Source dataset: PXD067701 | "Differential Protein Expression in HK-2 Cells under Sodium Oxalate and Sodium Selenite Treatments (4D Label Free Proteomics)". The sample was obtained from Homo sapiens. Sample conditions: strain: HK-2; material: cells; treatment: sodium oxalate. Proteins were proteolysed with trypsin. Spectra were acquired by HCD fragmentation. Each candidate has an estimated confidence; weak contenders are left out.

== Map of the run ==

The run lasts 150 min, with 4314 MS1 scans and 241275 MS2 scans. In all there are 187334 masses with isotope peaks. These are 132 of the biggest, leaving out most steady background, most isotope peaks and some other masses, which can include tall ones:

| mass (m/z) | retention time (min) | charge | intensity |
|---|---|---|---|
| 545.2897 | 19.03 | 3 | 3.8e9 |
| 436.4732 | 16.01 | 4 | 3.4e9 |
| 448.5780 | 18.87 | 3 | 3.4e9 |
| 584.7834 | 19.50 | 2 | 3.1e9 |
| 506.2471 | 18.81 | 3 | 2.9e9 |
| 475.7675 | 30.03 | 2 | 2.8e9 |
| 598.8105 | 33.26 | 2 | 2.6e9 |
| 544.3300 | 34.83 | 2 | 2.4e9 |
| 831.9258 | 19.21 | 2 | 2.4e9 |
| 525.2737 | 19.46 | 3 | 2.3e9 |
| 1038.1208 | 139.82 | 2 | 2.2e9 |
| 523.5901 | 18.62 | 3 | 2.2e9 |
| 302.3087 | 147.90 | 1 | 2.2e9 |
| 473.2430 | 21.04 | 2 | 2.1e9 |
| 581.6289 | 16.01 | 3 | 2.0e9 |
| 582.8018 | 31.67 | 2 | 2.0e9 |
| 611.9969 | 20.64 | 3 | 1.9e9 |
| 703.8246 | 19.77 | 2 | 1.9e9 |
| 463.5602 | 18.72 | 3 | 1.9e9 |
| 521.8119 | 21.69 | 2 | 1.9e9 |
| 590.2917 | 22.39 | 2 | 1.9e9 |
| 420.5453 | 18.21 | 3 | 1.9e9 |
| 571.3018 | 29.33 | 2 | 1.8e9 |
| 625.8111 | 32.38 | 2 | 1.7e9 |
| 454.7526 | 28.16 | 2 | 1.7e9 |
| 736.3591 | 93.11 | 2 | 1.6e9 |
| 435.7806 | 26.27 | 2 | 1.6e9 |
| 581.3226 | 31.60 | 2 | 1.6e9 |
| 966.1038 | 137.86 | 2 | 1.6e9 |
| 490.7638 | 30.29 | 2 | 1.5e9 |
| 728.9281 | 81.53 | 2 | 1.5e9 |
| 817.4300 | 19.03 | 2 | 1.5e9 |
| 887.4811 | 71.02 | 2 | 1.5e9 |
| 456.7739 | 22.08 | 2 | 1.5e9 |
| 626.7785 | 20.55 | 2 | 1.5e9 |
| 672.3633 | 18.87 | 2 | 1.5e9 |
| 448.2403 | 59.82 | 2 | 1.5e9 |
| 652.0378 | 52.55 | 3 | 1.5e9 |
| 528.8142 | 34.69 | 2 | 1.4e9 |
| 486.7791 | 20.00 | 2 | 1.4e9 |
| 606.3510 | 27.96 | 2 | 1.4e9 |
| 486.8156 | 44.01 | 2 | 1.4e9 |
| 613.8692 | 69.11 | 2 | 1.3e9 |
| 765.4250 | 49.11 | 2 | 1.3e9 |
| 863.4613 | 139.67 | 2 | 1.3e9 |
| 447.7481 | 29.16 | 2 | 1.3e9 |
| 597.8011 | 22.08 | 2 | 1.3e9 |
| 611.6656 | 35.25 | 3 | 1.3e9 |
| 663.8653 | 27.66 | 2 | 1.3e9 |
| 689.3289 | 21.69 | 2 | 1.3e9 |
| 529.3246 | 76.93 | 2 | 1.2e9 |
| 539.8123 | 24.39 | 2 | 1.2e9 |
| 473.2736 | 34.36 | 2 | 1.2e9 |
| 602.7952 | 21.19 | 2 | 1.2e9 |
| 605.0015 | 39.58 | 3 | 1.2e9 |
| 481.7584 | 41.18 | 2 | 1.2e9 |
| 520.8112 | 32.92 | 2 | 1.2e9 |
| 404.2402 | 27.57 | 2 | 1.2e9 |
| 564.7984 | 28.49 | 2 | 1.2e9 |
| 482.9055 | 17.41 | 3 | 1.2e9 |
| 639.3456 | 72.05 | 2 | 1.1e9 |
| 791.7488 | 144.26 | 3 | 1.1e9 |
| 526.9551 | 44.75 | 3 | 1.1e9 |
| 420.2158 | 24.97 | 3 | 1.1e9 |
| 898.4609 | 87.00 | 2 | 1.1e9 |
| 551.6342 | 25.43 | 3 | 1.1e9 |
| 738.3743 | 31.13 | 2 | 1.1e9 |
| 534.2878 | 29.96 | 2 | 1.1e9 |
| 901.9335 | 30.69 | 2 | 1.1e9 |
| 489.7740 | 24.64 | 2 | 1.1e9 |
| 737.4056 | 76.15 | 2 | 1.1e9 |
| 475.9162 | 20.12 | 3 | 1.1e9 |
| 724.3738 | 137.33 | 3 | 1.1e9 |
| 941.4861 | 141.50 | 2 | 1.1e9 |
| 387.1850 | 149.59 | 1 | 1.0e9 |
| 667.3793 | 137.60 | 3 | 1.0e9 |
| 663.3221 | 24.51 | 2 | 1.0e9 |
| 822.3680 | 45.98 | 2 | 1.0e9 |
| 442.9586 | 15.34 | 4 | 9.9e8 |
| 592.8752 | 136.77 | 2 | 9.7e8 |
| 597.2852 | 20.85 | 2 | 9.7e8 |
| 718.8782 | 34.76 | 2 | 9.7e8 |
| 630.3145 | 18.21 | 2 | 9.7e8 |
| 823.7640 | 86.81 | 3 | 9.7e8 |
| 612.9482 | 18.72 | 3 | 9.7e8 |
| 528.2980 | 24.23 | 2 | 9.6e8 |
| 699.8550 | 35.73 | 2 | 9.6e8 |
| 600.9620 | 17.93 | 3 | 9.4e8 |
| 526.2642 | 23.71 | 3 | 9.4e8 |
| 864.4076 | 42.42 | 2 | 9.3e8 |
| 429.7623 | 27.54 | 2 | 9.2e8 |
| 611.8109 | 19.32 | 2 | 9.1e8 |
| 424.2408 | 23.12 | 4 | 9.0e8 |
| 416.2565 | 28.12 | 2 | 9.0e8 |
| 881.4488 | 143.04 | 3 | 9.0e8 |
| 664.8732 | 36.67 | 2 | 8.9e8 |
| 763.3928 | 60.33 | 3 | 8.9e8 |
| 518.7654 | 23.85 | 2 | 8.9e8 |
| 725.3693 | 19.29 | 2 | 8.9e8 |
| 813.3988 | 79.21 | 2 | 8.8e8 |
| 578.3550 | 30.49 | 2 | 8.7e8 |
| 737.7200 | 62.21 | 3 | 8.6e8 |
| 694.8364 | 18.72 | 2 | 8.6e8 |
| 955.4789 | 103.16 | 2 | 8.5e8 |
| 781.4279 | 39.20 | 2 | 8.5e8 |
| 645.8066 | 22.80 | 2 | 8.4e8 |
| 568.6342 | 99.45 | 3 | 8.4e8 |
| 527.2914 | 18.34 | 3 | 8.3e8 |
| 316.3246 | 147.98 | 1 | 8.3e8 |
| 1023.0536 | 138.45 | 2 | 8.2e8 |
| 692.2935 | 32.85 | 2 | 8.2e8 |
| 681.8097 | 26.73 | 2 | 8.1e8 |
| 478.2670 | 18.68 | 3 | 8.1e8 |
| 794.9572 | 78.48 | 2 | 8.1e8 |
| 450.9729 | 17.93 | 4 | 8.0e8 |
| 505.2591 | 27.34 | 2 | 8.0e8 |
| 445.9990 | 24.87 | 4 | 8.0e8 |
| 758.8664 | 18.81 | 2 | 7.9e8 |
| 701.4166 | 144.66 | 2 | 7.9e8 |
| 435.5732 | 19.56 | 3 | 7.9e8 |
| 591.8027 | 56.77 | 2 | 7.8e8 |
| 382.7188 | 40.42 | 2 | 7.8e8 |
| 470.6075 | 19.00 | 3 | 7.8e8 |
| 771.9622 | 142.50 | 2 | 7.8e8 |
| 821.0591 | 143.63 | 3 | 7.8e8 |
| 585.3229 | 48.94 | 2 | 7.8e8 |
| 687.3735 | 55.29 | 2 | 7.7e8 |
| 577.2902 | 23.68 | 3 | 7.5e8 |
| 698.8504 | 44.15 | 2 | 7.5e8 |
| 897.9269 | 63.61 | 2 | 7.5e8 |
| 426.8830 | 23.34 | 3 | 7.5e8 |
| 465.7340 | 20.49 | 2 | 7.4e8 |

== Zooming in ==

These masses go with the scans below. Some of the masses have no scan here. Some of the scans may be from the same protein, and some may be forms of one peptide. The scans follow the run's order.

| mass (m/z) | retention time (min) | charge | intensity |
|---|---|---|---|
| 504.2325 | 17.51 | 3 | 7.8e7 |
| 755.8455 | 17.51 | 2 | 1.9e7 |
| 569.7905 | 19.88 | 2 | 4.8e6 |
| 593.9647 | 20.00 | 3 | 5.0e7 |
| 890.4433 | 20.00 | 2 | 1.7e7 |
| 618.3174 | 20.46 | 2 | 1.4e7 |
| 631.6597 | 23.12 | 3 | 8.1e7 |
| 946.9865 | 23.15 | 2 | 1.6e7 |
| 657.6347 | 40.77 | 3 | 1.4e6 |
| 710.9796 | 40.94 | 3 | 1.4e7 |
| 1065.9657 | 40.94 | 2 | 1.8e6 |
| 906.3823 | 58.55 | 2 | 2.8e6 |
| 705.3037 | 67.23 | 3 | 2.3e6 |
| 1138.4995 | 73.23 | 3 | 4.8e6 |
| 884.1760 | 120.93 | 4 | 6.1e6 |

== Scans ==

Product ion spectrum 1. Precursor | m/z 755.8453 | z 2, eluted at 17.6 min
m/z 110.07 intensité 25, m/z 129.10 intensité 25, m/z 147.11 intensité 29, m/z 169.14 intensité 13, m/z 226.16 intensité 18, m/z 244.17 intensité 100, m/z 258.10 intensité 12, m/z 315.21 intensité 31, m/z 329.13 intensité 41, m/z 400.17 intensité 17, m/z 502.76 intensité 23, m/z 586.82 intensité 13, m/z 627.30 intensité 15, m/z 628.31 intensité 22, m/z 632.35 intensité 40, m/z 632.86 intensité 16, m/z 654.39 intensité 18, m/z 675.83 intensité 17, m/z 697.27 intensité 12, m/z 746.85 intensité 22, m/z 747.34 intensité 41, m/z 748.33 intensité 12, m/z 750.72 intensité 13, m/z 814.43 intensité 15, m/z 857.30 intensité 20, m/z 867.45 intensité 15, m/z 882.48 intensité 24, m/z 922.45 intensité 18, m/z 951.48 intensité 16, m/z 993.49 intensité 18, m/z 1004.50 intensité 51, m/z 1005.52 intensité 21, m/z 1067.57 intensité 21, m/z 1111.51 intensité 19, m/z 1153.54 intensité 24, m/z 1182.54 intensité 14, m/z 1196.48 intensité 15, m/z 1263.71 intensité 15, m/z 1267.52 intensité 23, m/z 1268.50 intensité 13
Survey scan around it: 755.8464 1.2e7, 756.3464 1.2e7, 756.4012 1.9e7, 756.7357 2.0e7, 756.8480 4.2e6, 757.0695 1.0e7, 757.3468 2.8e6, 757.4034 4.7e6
Candidates: {"C[+57.0215]PAAC[+57.0215]HC[+57.0215]PLEAPK": "confident"}
Peak assignments:
110.07 imm H
129.10 y1-H2O
147.11 y1
226.16 y2-H2O
244.17 y2
258.10 b2
315.21 y3
329.13 b3
400.17 b4
627.30 y11²⁺
654.39 y6
675.83 y12²⁺
697.27 b6
746.85 precursor-H2O²⁺
747.34 precursor-NH3²⁺
814.43 y7
857.30 b7
951.48 y8
1111.51 y9
1182.54 y10
1196.48 b10
1267.52 b11

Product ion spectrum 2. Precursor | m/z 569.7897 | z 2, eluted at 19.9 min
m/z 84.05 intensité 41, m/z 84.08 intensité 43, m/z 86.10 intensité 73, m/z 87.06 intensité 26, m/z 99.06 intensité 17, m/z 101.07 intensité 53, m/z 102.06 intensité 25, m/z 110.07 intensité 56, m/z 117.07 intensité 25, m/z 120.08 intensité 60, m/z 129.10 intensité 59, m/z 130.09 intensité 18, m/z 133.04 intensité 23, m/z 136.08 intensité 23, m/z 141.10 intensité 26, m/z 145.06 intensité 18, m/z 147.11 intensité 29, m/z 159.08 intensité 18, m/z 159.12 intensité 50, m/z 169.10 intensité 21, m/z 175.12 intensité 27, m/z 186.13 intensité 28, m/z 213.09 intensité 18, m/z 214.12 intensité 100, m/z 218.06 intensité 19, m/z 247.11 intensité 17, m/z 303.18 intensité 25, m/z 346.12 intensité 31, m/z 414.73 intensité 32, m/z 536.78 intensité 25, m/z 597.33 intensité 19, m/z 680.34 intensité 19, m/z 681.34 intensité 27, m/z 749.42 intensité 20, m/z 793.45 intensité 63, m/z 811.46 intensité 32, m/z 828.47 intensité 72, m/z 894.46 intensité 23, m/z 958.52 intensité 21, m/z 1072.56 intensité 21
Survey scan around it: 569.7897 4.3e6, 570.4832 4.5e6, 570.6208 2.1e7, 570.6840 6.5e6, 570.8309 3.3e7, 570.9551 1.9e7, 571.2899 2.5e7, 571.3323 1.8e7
Candidates: {"C[+57.0215]GQPVYSSLK": "likely"}
Peak assignments:
84.05 imm Q-NH3
84.08 imm K-NH3
86.10 imm L/I
101.07 imm Q
129.10 y1-H2O
130.09 y1-NH3
133.04 a1
136.08 imm Y
147.11 y1
218.06 b2
346.12 b3
597.33 y5
793.45 y7

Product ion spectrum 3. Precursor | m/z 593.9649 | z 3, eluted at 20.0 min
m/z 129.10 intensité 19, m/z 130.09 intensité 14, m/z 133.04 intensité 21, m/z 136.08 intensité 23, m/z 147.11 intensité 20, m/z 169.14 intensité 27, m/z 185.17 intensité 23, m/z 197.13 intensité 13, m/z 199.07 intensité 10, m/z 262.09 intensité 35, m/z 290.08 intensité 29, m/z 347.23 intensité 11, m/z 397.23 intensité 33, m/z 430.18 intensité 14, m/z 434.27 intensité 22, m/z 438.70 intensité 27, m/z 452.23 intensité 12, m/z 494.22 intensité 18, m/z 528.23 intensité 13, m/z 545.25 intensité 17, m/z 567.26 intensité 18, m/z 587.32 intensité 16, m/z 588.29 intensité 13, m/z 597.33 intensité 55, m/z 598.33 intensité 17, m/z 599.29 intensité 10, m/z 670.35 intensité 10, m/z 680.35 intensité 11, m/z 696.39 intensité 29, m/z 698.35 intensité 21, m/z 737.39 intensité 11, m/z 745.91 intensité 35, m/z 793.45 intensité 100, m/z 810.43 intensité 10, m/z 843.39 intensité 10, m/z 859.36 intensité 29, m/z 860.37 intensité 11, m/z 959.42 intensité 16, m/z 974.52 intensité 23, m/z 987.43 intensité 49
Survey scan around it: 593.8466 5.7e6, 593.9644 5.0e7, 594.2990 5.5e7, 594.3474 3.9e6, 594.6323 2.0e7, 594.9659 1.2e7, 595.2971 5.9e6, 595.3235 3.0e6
Candidates: {"C[+57.0215]EVRPC[+57.0215]GQPVYSSLK": "confident"}
Peak assignments:
129.10 y1-H2O
130.09 y1-NH3
133.04 a1
136.08 imm Y
147.11 y1
169.14 int. PV-CO
197.13 int. PV
262.09 a2
290.08 b2
347.23 y3
397.23 y7²⁺
430.18 b7²⁺
434.27 y4
494.22 b8²⁺
528.23 b4-NH3
545.25 b4
588.29 precursor-NH3³⁺
597.33 y5
696.39 y6
737.39 y13-NH3²⁺
745.91 y13²⁺
793.45 y7
810.43 y14²⁺
859.36 b7
987.43 b8

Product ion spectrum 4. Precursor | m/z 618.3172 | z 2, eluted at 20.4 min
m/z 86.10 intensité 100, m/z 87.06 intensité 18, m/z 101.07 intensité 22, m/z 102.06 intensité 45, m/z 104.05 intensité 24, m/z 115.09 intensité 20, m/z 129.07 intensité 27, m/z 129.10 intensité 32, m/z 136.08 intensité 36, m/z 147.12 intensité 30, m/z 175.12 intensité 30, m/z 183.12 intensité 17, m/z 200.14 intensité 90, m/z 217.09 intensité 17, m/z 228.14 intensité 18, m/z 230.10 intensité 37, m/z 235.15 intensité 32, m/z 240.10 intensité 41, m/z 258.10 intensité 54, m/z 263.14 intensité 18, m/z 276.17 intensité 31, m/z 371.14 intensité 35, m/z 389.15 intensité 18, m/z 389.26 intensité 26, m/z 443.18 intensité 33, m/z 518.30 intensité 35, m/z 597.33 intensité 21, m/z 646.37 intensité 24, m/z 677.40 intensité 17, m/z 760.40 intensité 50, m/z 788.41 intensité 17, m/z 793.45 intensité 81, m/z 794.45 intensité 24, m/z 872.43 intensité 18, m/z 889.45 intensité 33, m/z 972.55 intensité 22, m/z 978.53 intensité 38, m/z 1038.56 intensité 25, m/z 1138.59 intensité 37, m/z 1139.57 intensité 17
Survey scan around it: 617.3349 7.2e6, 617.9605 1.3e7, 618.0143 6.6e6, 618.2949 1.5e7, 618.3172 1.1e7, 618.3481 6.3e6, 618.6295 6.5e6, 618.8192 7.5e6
Compared with scan 3, the neutral mass is about 544.25 Da lighter. Recurring here: scan 3's y1, y5 and y7. Moved by the same mass: that scan's b8 to 443.18 (b4 here).
Candidates: {"PC[+57.0215]GQPVYSSLK": "probable"}
Peak assignments:
86.10 imm L/I
101.07 imm Q
129.10 y1-H2O
136.08 imm Y
147.12 y1
230.10 a2
443.18 b4
597.33 y5
793.45 y7
978.53 y9

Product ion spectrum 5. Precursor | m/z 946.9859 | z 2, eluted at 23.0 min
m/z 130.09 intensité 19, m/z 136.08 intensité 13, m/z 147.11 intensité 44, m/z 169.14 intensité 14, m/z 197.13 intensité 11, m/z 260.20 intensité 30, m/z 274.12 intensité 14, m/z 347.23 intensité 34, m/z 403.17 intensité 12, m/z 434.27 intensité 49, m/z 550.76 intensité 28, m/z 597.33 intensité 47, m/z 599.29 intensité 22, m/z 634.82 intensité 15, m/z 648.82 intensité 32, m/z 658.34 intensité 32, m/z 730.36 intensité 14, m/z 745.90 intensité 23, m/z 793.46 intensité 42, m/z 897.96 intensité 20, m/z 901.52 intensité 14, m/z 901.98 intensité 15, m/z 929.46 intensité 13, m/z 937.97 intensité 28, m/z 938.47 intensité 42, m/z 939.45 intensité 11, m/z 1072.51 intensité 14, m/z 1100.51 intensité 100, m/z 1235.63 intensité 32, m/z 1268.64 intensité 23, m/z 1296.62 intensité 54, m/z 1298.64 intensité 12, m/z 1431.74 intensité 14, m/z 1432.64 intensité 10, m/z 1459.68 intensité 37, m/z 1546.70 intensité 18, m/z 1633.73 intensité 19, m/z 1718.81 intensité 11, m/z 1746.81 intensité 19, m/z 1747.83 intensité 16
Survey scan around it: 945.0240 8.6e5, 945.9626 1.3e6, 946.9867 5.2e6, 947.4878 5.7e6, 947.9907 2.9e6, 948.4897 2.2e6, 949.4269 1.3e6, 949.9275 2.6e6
Relative to scan 3, this peptide measures about 113.08 Da heavier. The peaks in common include scan 3's y1, y3, y4, y5, y7 and y13²⁺. Moved by the same mass, divided by the ion's charge: scan 3's b2 to 403.17 (b3 here), b4 to 658.34 (b5 here), b8 to 1100.51 (b9 here), b8²⁺ to 550.76 (b9²⁺ here).
Candidates: {"IC[+57.0215]EVRPC[+57.0215]GQPVYSSLK": "confident"}
Peak assignments:
130.09 y1-NH3
136.08 imm Y
147.11 y1
169.14 int. PV-CO
197.13 int. PV
260.20 y2
274.12 b2
347.23 y3
403.17 b3
434.27 y4
550.76 b9²⁺
597.33 y5
599.29 b10²⁺
648.82 b11²⁺
658.34 b5
730.36 b12²⁺
745.90 y13²⁺
793.46 y7
937.97 precursor-H2O²⁺
938.47 precursor-NH3²⁺
1072.51 a9
1100.51 b9
1235.63 y11
1268.64 a11
1296.62 b11
1459.68 b12

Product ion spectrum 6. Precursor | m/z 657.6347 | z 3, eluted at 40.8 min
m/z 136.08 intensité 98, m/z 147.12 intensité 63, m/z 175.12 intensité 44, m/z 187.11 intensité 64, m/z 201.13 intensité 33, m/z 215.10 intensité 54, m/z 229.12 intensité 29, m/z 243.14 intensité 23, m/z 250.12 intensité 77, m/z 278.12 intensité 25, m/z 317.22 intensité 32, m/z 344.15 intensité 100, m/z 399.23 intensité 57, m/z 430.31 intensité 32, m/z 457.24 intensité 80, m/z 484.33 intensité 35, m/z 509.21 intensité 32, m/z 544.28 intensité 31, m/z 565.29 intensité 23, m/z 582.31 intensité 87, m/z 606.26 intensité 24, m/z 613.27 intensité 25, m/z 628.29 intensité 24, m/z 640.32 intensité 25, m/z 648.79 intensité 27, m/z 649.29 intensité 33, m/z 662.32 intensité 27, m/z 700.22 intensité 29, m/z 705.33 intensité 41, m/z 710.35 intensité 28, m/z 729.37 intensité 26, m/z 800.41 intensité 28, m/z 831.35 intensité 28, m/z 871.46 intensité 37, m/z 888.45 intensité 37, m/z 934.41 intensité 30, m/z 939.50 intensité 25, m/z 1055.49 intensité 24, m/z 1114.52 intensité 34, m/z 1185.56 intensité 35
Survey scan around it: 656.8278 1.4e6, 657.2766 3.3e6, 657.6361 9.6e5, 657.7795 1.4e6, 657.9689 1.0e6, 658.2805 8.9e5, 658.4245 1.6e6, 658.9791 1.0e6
Candidates: {"NYNC[+57.0215]PHANEAAFPFYR": "confident"}
Peak assignments:
136.08 imm Y
175.12 y1
250.12 a2
582.31 y4
710.35 y12²⁺
729.37 y5
800.41 y6
871.46 y7
1114.52 y9
1185.56 y10

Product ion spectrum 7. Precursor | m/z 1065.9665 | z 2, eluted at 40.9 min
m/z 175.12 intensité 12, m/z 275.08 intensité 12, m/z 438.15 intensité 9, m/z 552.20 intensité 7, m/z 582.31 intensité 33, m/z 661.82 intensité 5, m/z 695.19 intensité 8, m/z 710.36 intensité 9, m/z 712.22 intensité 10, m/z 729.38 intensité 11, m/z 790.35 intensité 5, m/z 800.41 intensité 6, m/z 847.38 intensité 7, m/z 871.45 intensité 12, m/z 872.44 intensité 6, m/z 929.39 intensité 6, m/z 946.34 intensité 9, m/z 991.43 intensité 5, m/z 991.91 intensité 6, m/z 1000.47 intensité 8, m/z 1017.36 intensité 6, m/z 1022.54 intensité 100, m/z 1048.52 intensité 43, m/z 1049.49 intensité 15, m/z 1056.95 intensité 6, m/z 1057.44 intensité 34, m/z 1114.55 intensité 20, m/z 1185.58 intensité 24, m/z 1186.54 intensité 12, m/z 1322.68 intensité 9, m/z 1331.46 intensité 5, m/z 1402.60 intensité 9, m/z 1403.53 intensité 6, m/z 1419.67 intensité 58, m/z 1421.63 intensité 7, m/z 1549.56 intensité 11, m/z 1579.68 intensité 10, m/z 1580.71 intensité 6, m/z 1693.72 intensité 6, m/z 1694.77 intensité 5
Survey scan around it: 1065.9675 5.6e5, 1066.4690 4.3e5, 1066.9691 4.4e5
Compared with scan 6, this peptide measures about 160.04 Da heavier. Recurring here: scan 6's y1, y4, y5, y6, y7, y10 and y12²⁺.
Candidates: {"C[+57.0215]NYNC[+57.0215]PHANEAAFPFYR": "confident"}
Peak assignments:
175.12 y1
275.08 b2
438.15 b3
552.20 b4
582.31 y4
661.82 y11²⁺
695.19 b5-NH3
710.36 y12²⁺
712.22 b5
729.38 y5
790.35 y13²⁺
800.41 y6
847.38 y14²⁺
871.45 y7
946.34 b7
1017.36 b8
1056.95 precursor-H2O²⁺
1057.44 precursor-NH3²⁺
1114.55 y9
1185.58 y10
1419.67 y12
1579.68 y13

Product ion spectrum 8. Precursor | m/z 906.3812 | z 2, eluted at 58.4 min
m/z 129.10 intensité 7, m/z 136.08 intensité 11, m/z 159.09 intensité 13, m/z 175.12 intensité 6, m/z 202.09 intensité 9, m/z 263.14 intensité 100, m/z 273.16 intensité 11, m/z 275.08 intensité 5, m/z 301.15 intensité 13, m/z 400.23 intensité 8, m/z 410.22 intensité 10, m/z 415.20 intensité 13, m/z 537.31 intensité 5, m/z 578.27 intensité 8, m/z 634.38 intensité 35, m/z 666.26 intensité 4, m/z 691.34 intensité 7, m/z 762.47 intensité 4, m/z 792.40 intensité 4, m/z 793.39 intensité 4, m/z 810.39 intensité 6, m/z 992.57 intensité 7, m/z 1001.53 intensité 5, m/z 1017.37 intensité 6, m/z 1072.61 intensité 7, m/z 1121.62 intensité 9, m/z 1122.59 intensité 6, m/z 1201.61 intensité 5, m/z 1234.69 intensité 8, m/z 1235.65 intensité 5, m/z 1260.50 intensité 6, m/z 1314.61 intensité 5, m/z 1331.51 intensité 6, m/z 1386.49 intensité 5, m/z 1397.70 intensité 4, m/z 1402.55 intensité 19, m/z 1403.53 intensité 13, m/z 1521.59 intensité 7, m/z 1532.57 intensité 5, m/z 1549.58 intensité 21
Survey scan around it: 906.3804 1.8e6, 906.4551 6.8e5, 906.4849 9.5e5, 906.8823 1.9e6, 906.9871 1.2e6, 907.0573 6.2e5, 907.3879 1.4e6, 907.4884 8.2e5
Compared with scan 7, this peptide measures about 319.17 Da lighter. The peaks in common include scan 7's b2 and b8. Shifted by that mass: that scan's y4 to 263.14 (y2 here), y5 to 410.22 (y3 here).
Candidates: {"C[+57.0215]NYNC[+57.0215]PHANEAAFPF": "likely"}
Peak assignments:
136.08 imm Y
263.14 y2
275.08 b2
410.22 y3
666.26 b11²⁺
1017.37 b8
1331.51 b11
1402.55 b12
1532.57 b13-NH3

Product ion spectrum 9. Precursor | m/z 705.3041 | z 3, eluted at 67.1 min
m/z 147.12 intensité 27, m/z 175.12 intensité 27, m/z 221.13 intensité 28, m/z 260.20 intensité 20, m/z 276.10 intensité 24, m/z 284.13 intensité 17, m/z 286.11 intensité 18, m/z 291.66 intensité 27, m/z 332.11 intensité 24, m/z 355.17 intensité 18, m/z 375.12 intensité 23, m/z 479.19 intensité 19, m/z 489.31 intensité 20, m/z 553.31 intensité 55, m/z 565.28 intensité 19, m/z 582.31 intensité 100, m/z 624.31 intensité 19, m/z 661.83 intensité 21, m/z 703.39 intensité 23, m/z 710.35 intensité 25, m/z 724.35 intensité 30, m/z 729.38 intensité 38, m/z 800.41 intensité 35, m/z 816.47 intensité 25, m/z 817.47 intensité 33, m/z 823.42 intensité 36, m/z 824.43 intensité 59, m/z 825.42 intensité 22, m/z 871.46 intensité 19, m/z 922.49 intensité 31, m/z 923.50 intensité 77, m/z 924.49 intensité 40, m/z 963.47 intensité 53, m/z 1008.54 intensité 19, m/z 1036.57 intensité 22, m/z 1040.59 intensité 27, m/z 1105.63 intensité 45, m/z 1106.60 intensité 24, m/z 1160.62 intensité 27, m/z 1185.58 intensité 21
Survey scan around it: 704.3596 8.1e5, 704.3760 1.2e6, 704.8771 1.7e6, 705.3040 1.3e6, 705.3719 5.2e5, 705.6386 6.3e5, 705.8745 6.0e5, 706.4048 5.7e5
Candidates: {"C[+57.0215]N[-17.0265]YNC[+57.0215]PHANEAAFPFYR": "unlikely", "C[+57.0215]NYN[-17.0265]C[+57.0215]PHANEAAFPFYR": "unlikely"}
Localization is not certain.
Peak assignments for the first candidate:
175.12 y1
291.66 y4²⁺
565.28 y4-NH3
582.31 y4
661.83 y11²⁺
710.35 y12²⁺
729.38 y5
800.41 y6
871.46 y7
1185.58 y10

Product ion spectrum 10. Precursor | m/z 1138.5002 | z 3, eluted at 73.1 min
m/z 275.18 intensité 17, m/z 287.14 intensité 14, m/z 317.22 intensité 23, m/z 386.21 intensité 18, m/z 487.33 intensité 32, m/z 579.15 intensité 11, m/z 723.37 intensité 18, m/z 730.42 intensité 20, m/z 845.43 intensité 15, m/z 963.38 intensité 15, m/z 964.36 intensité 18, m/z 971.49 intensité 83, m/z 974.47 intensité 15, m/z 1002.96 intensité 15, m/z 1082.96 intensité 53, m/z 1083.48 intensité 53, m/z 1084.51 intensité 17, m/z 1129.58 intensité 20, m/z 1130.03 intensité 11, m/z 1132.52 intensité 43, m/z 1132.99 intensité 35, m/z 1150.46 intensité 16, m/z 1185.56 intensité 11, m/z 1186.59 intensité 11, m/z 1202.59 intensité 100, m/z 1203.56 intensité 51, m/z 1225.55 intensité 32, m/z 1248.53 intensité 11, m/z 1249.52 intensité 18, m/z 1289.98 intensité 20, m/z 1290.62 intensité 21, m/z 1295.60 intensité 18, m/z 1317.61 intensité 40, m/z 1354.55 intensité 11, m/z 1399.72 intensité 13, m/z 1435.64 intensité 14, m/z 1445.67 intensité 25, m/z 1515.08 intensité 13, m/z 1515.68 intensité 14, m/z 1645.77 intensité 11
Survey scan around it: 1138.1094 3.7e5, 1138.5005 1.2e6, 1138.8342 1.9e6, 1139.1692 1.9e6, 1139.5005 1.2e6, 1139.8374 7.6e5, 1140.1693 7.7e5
Candidates: {"VTGQC[+57.0215]C[+57.0215]EEWVC[+57.0215]DEDSIKDPMEDQDGLLGK": "probable"}
Peak assignments:
287.14 int. TGQ
317.22 y3
386.21 b4
487.33 y5
579.15 int. C[+57.0215]C[+57.0215]EE
723.37 y13²⁺
730.42 y7
845.43 y8
964.36 b8
974.47 y9
1002.96 y18²⁺
1082.96 y19²⁺
1132.52 y20²⁺
1185.56 y11-NH3
1202.59 y11
1225.55 y21²⁺
1249.52 b10
1317.61 y12
1445.67 y13

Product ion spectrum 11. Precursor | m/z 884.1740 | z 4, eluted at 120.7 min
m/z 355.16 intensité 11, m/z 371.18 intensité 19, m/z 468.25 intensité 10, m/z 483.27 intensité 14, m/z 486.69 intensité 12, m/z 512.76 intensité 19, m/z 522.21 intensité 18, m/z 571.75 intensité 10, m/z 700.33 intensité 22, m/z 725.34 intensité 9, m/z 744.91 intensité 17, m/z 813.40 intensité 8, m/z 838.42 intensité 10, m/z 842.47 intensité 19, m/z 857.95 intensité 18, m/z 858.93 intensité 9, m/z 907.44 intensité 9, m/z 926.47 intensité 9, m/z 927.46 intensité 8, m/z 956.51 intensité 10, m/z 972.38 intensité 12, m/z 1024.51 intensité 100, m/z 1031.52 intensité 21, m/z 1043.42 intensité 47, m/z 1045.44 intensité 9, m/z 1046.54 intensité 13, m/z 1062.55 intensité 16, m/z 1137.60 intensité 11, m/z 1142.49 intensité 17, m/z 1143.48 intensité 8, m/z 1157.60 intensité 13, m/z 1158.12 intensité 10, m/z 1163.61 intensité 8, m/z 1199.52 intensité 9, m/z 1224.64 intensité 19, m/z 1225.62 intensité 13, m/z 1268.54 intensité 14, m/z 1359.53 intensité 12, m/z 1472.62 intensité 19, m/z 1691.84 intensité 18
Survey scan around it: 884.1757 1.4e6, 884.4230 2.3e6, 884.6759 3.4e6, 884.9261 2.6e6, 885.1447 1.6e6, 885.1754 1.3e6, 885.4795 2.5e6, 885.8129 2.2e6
Candidates: {"HQC[+57.0215]TC[+57.0215]IDGAVGC[+57.0215]IPLC[+57.0215]PQELSLPNLGC[+57.0215]PNPR": "probable"}
Peak assignments:
355.16 int. PQE
371.18 int. C[+57.0215]IP
468.25 int. PQEL
483.27 y4
486.69 b8²⁺
512.76 y9²⁺
522.21 b9²⁺
571.75 b10²⁺
700.33 y6
725.34 int. PLC[+57.0215]PQE
813.40 y7
926.47 y16²⁺
927.46 y8
972.38 b8
1024.51 y9
1031.52 y18²⁺
1043.42 b9
1137.60 y10
1142.49 b10
1199.52 b11
1224.64 y11
1359.53 b12
1472.62 b13

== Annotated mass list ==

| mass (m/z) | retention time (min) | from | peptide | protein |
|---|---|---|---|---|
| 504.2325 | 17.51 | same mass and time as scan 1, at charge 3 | C[+57.0215]PAAC[+57.0215]HC[+57.0215]PLEAPK | CCN1 |
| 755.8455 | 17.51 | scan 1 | C[+57.0215]PAAC[+57.0215]HC[+57.0215]PLEAPK | CCN1 |
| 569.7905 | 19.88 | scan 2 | C[+57.0215]GQPVYSSLK (uncertain) | CCN1, if the peptide is right |
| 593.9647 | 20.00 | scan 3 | C[+57.0215]EVRPC[+57.0215]GQPVYSSLK | CCN1 |
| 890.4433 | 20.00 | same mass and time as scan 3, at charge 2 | C[+57.0215]EVRPC[+57.0215]GQPVYSSLK | CCN1 |
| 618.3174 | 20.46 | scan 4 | PC[+57.0215]GQPVYSSLK | CCN1 |
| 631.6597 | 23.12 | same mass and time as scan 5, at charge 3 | IC[+57.0215]EVRPC[+57.0215]GQPVYSSLK | CCN1 |
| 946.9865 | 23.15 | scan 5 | IC[+57.0215]EVRPC[+57.0215]GQPVYSSLK | CCN1 |
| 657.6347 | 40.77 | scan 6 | NYNC[+57.0215]PHANEAAFPFYR | CCN1 |
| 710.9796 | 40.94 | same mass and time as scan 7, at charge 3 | C[+57.0215]NYNC[+57.0215]PHANEAAFPFYR | CCN1 |
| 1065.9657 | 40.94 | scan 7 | C[+57.0215]NYNC[+57.0215]PHANEAAFPFYR | CCN1 |
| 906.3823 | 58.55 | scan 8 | C[+57.0215]NYNC[+57.0215]PHANEAAFPF (uncertain) | CCN1, if the peptide is right |
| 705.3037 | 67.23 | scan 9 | C[+57.0215]N[-17.0265]YNC[+57.0215]PHANEAAFPFYR (only a guess) | CCN1, if the peptide is right |
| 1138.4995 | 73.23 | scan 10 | VTGQC[+57.0215]C[+57.0215]EEWVC[+57.0215]DEDSIKDPMEDQDGLLGK | CCN1 |
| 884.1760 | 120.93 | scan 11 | HQC[+57.0215]TC[+57.0215]IDGAVGC[+57.0215]IPLC[+57.0215]PQELSLPNLGC[+57.0215]PNPR | CCN1 |

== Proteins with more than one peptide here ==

- Scans 1, 3, 4, 5, 6, 7, 10 and 11: 8 peptides of CCN family member 1 (CCN1, O00622). These scans cover residues 26-38, 119-149, 153-181, 266-281 and 355-371 of its 381 residues. Scans 2, 8 and 9 may belong here too.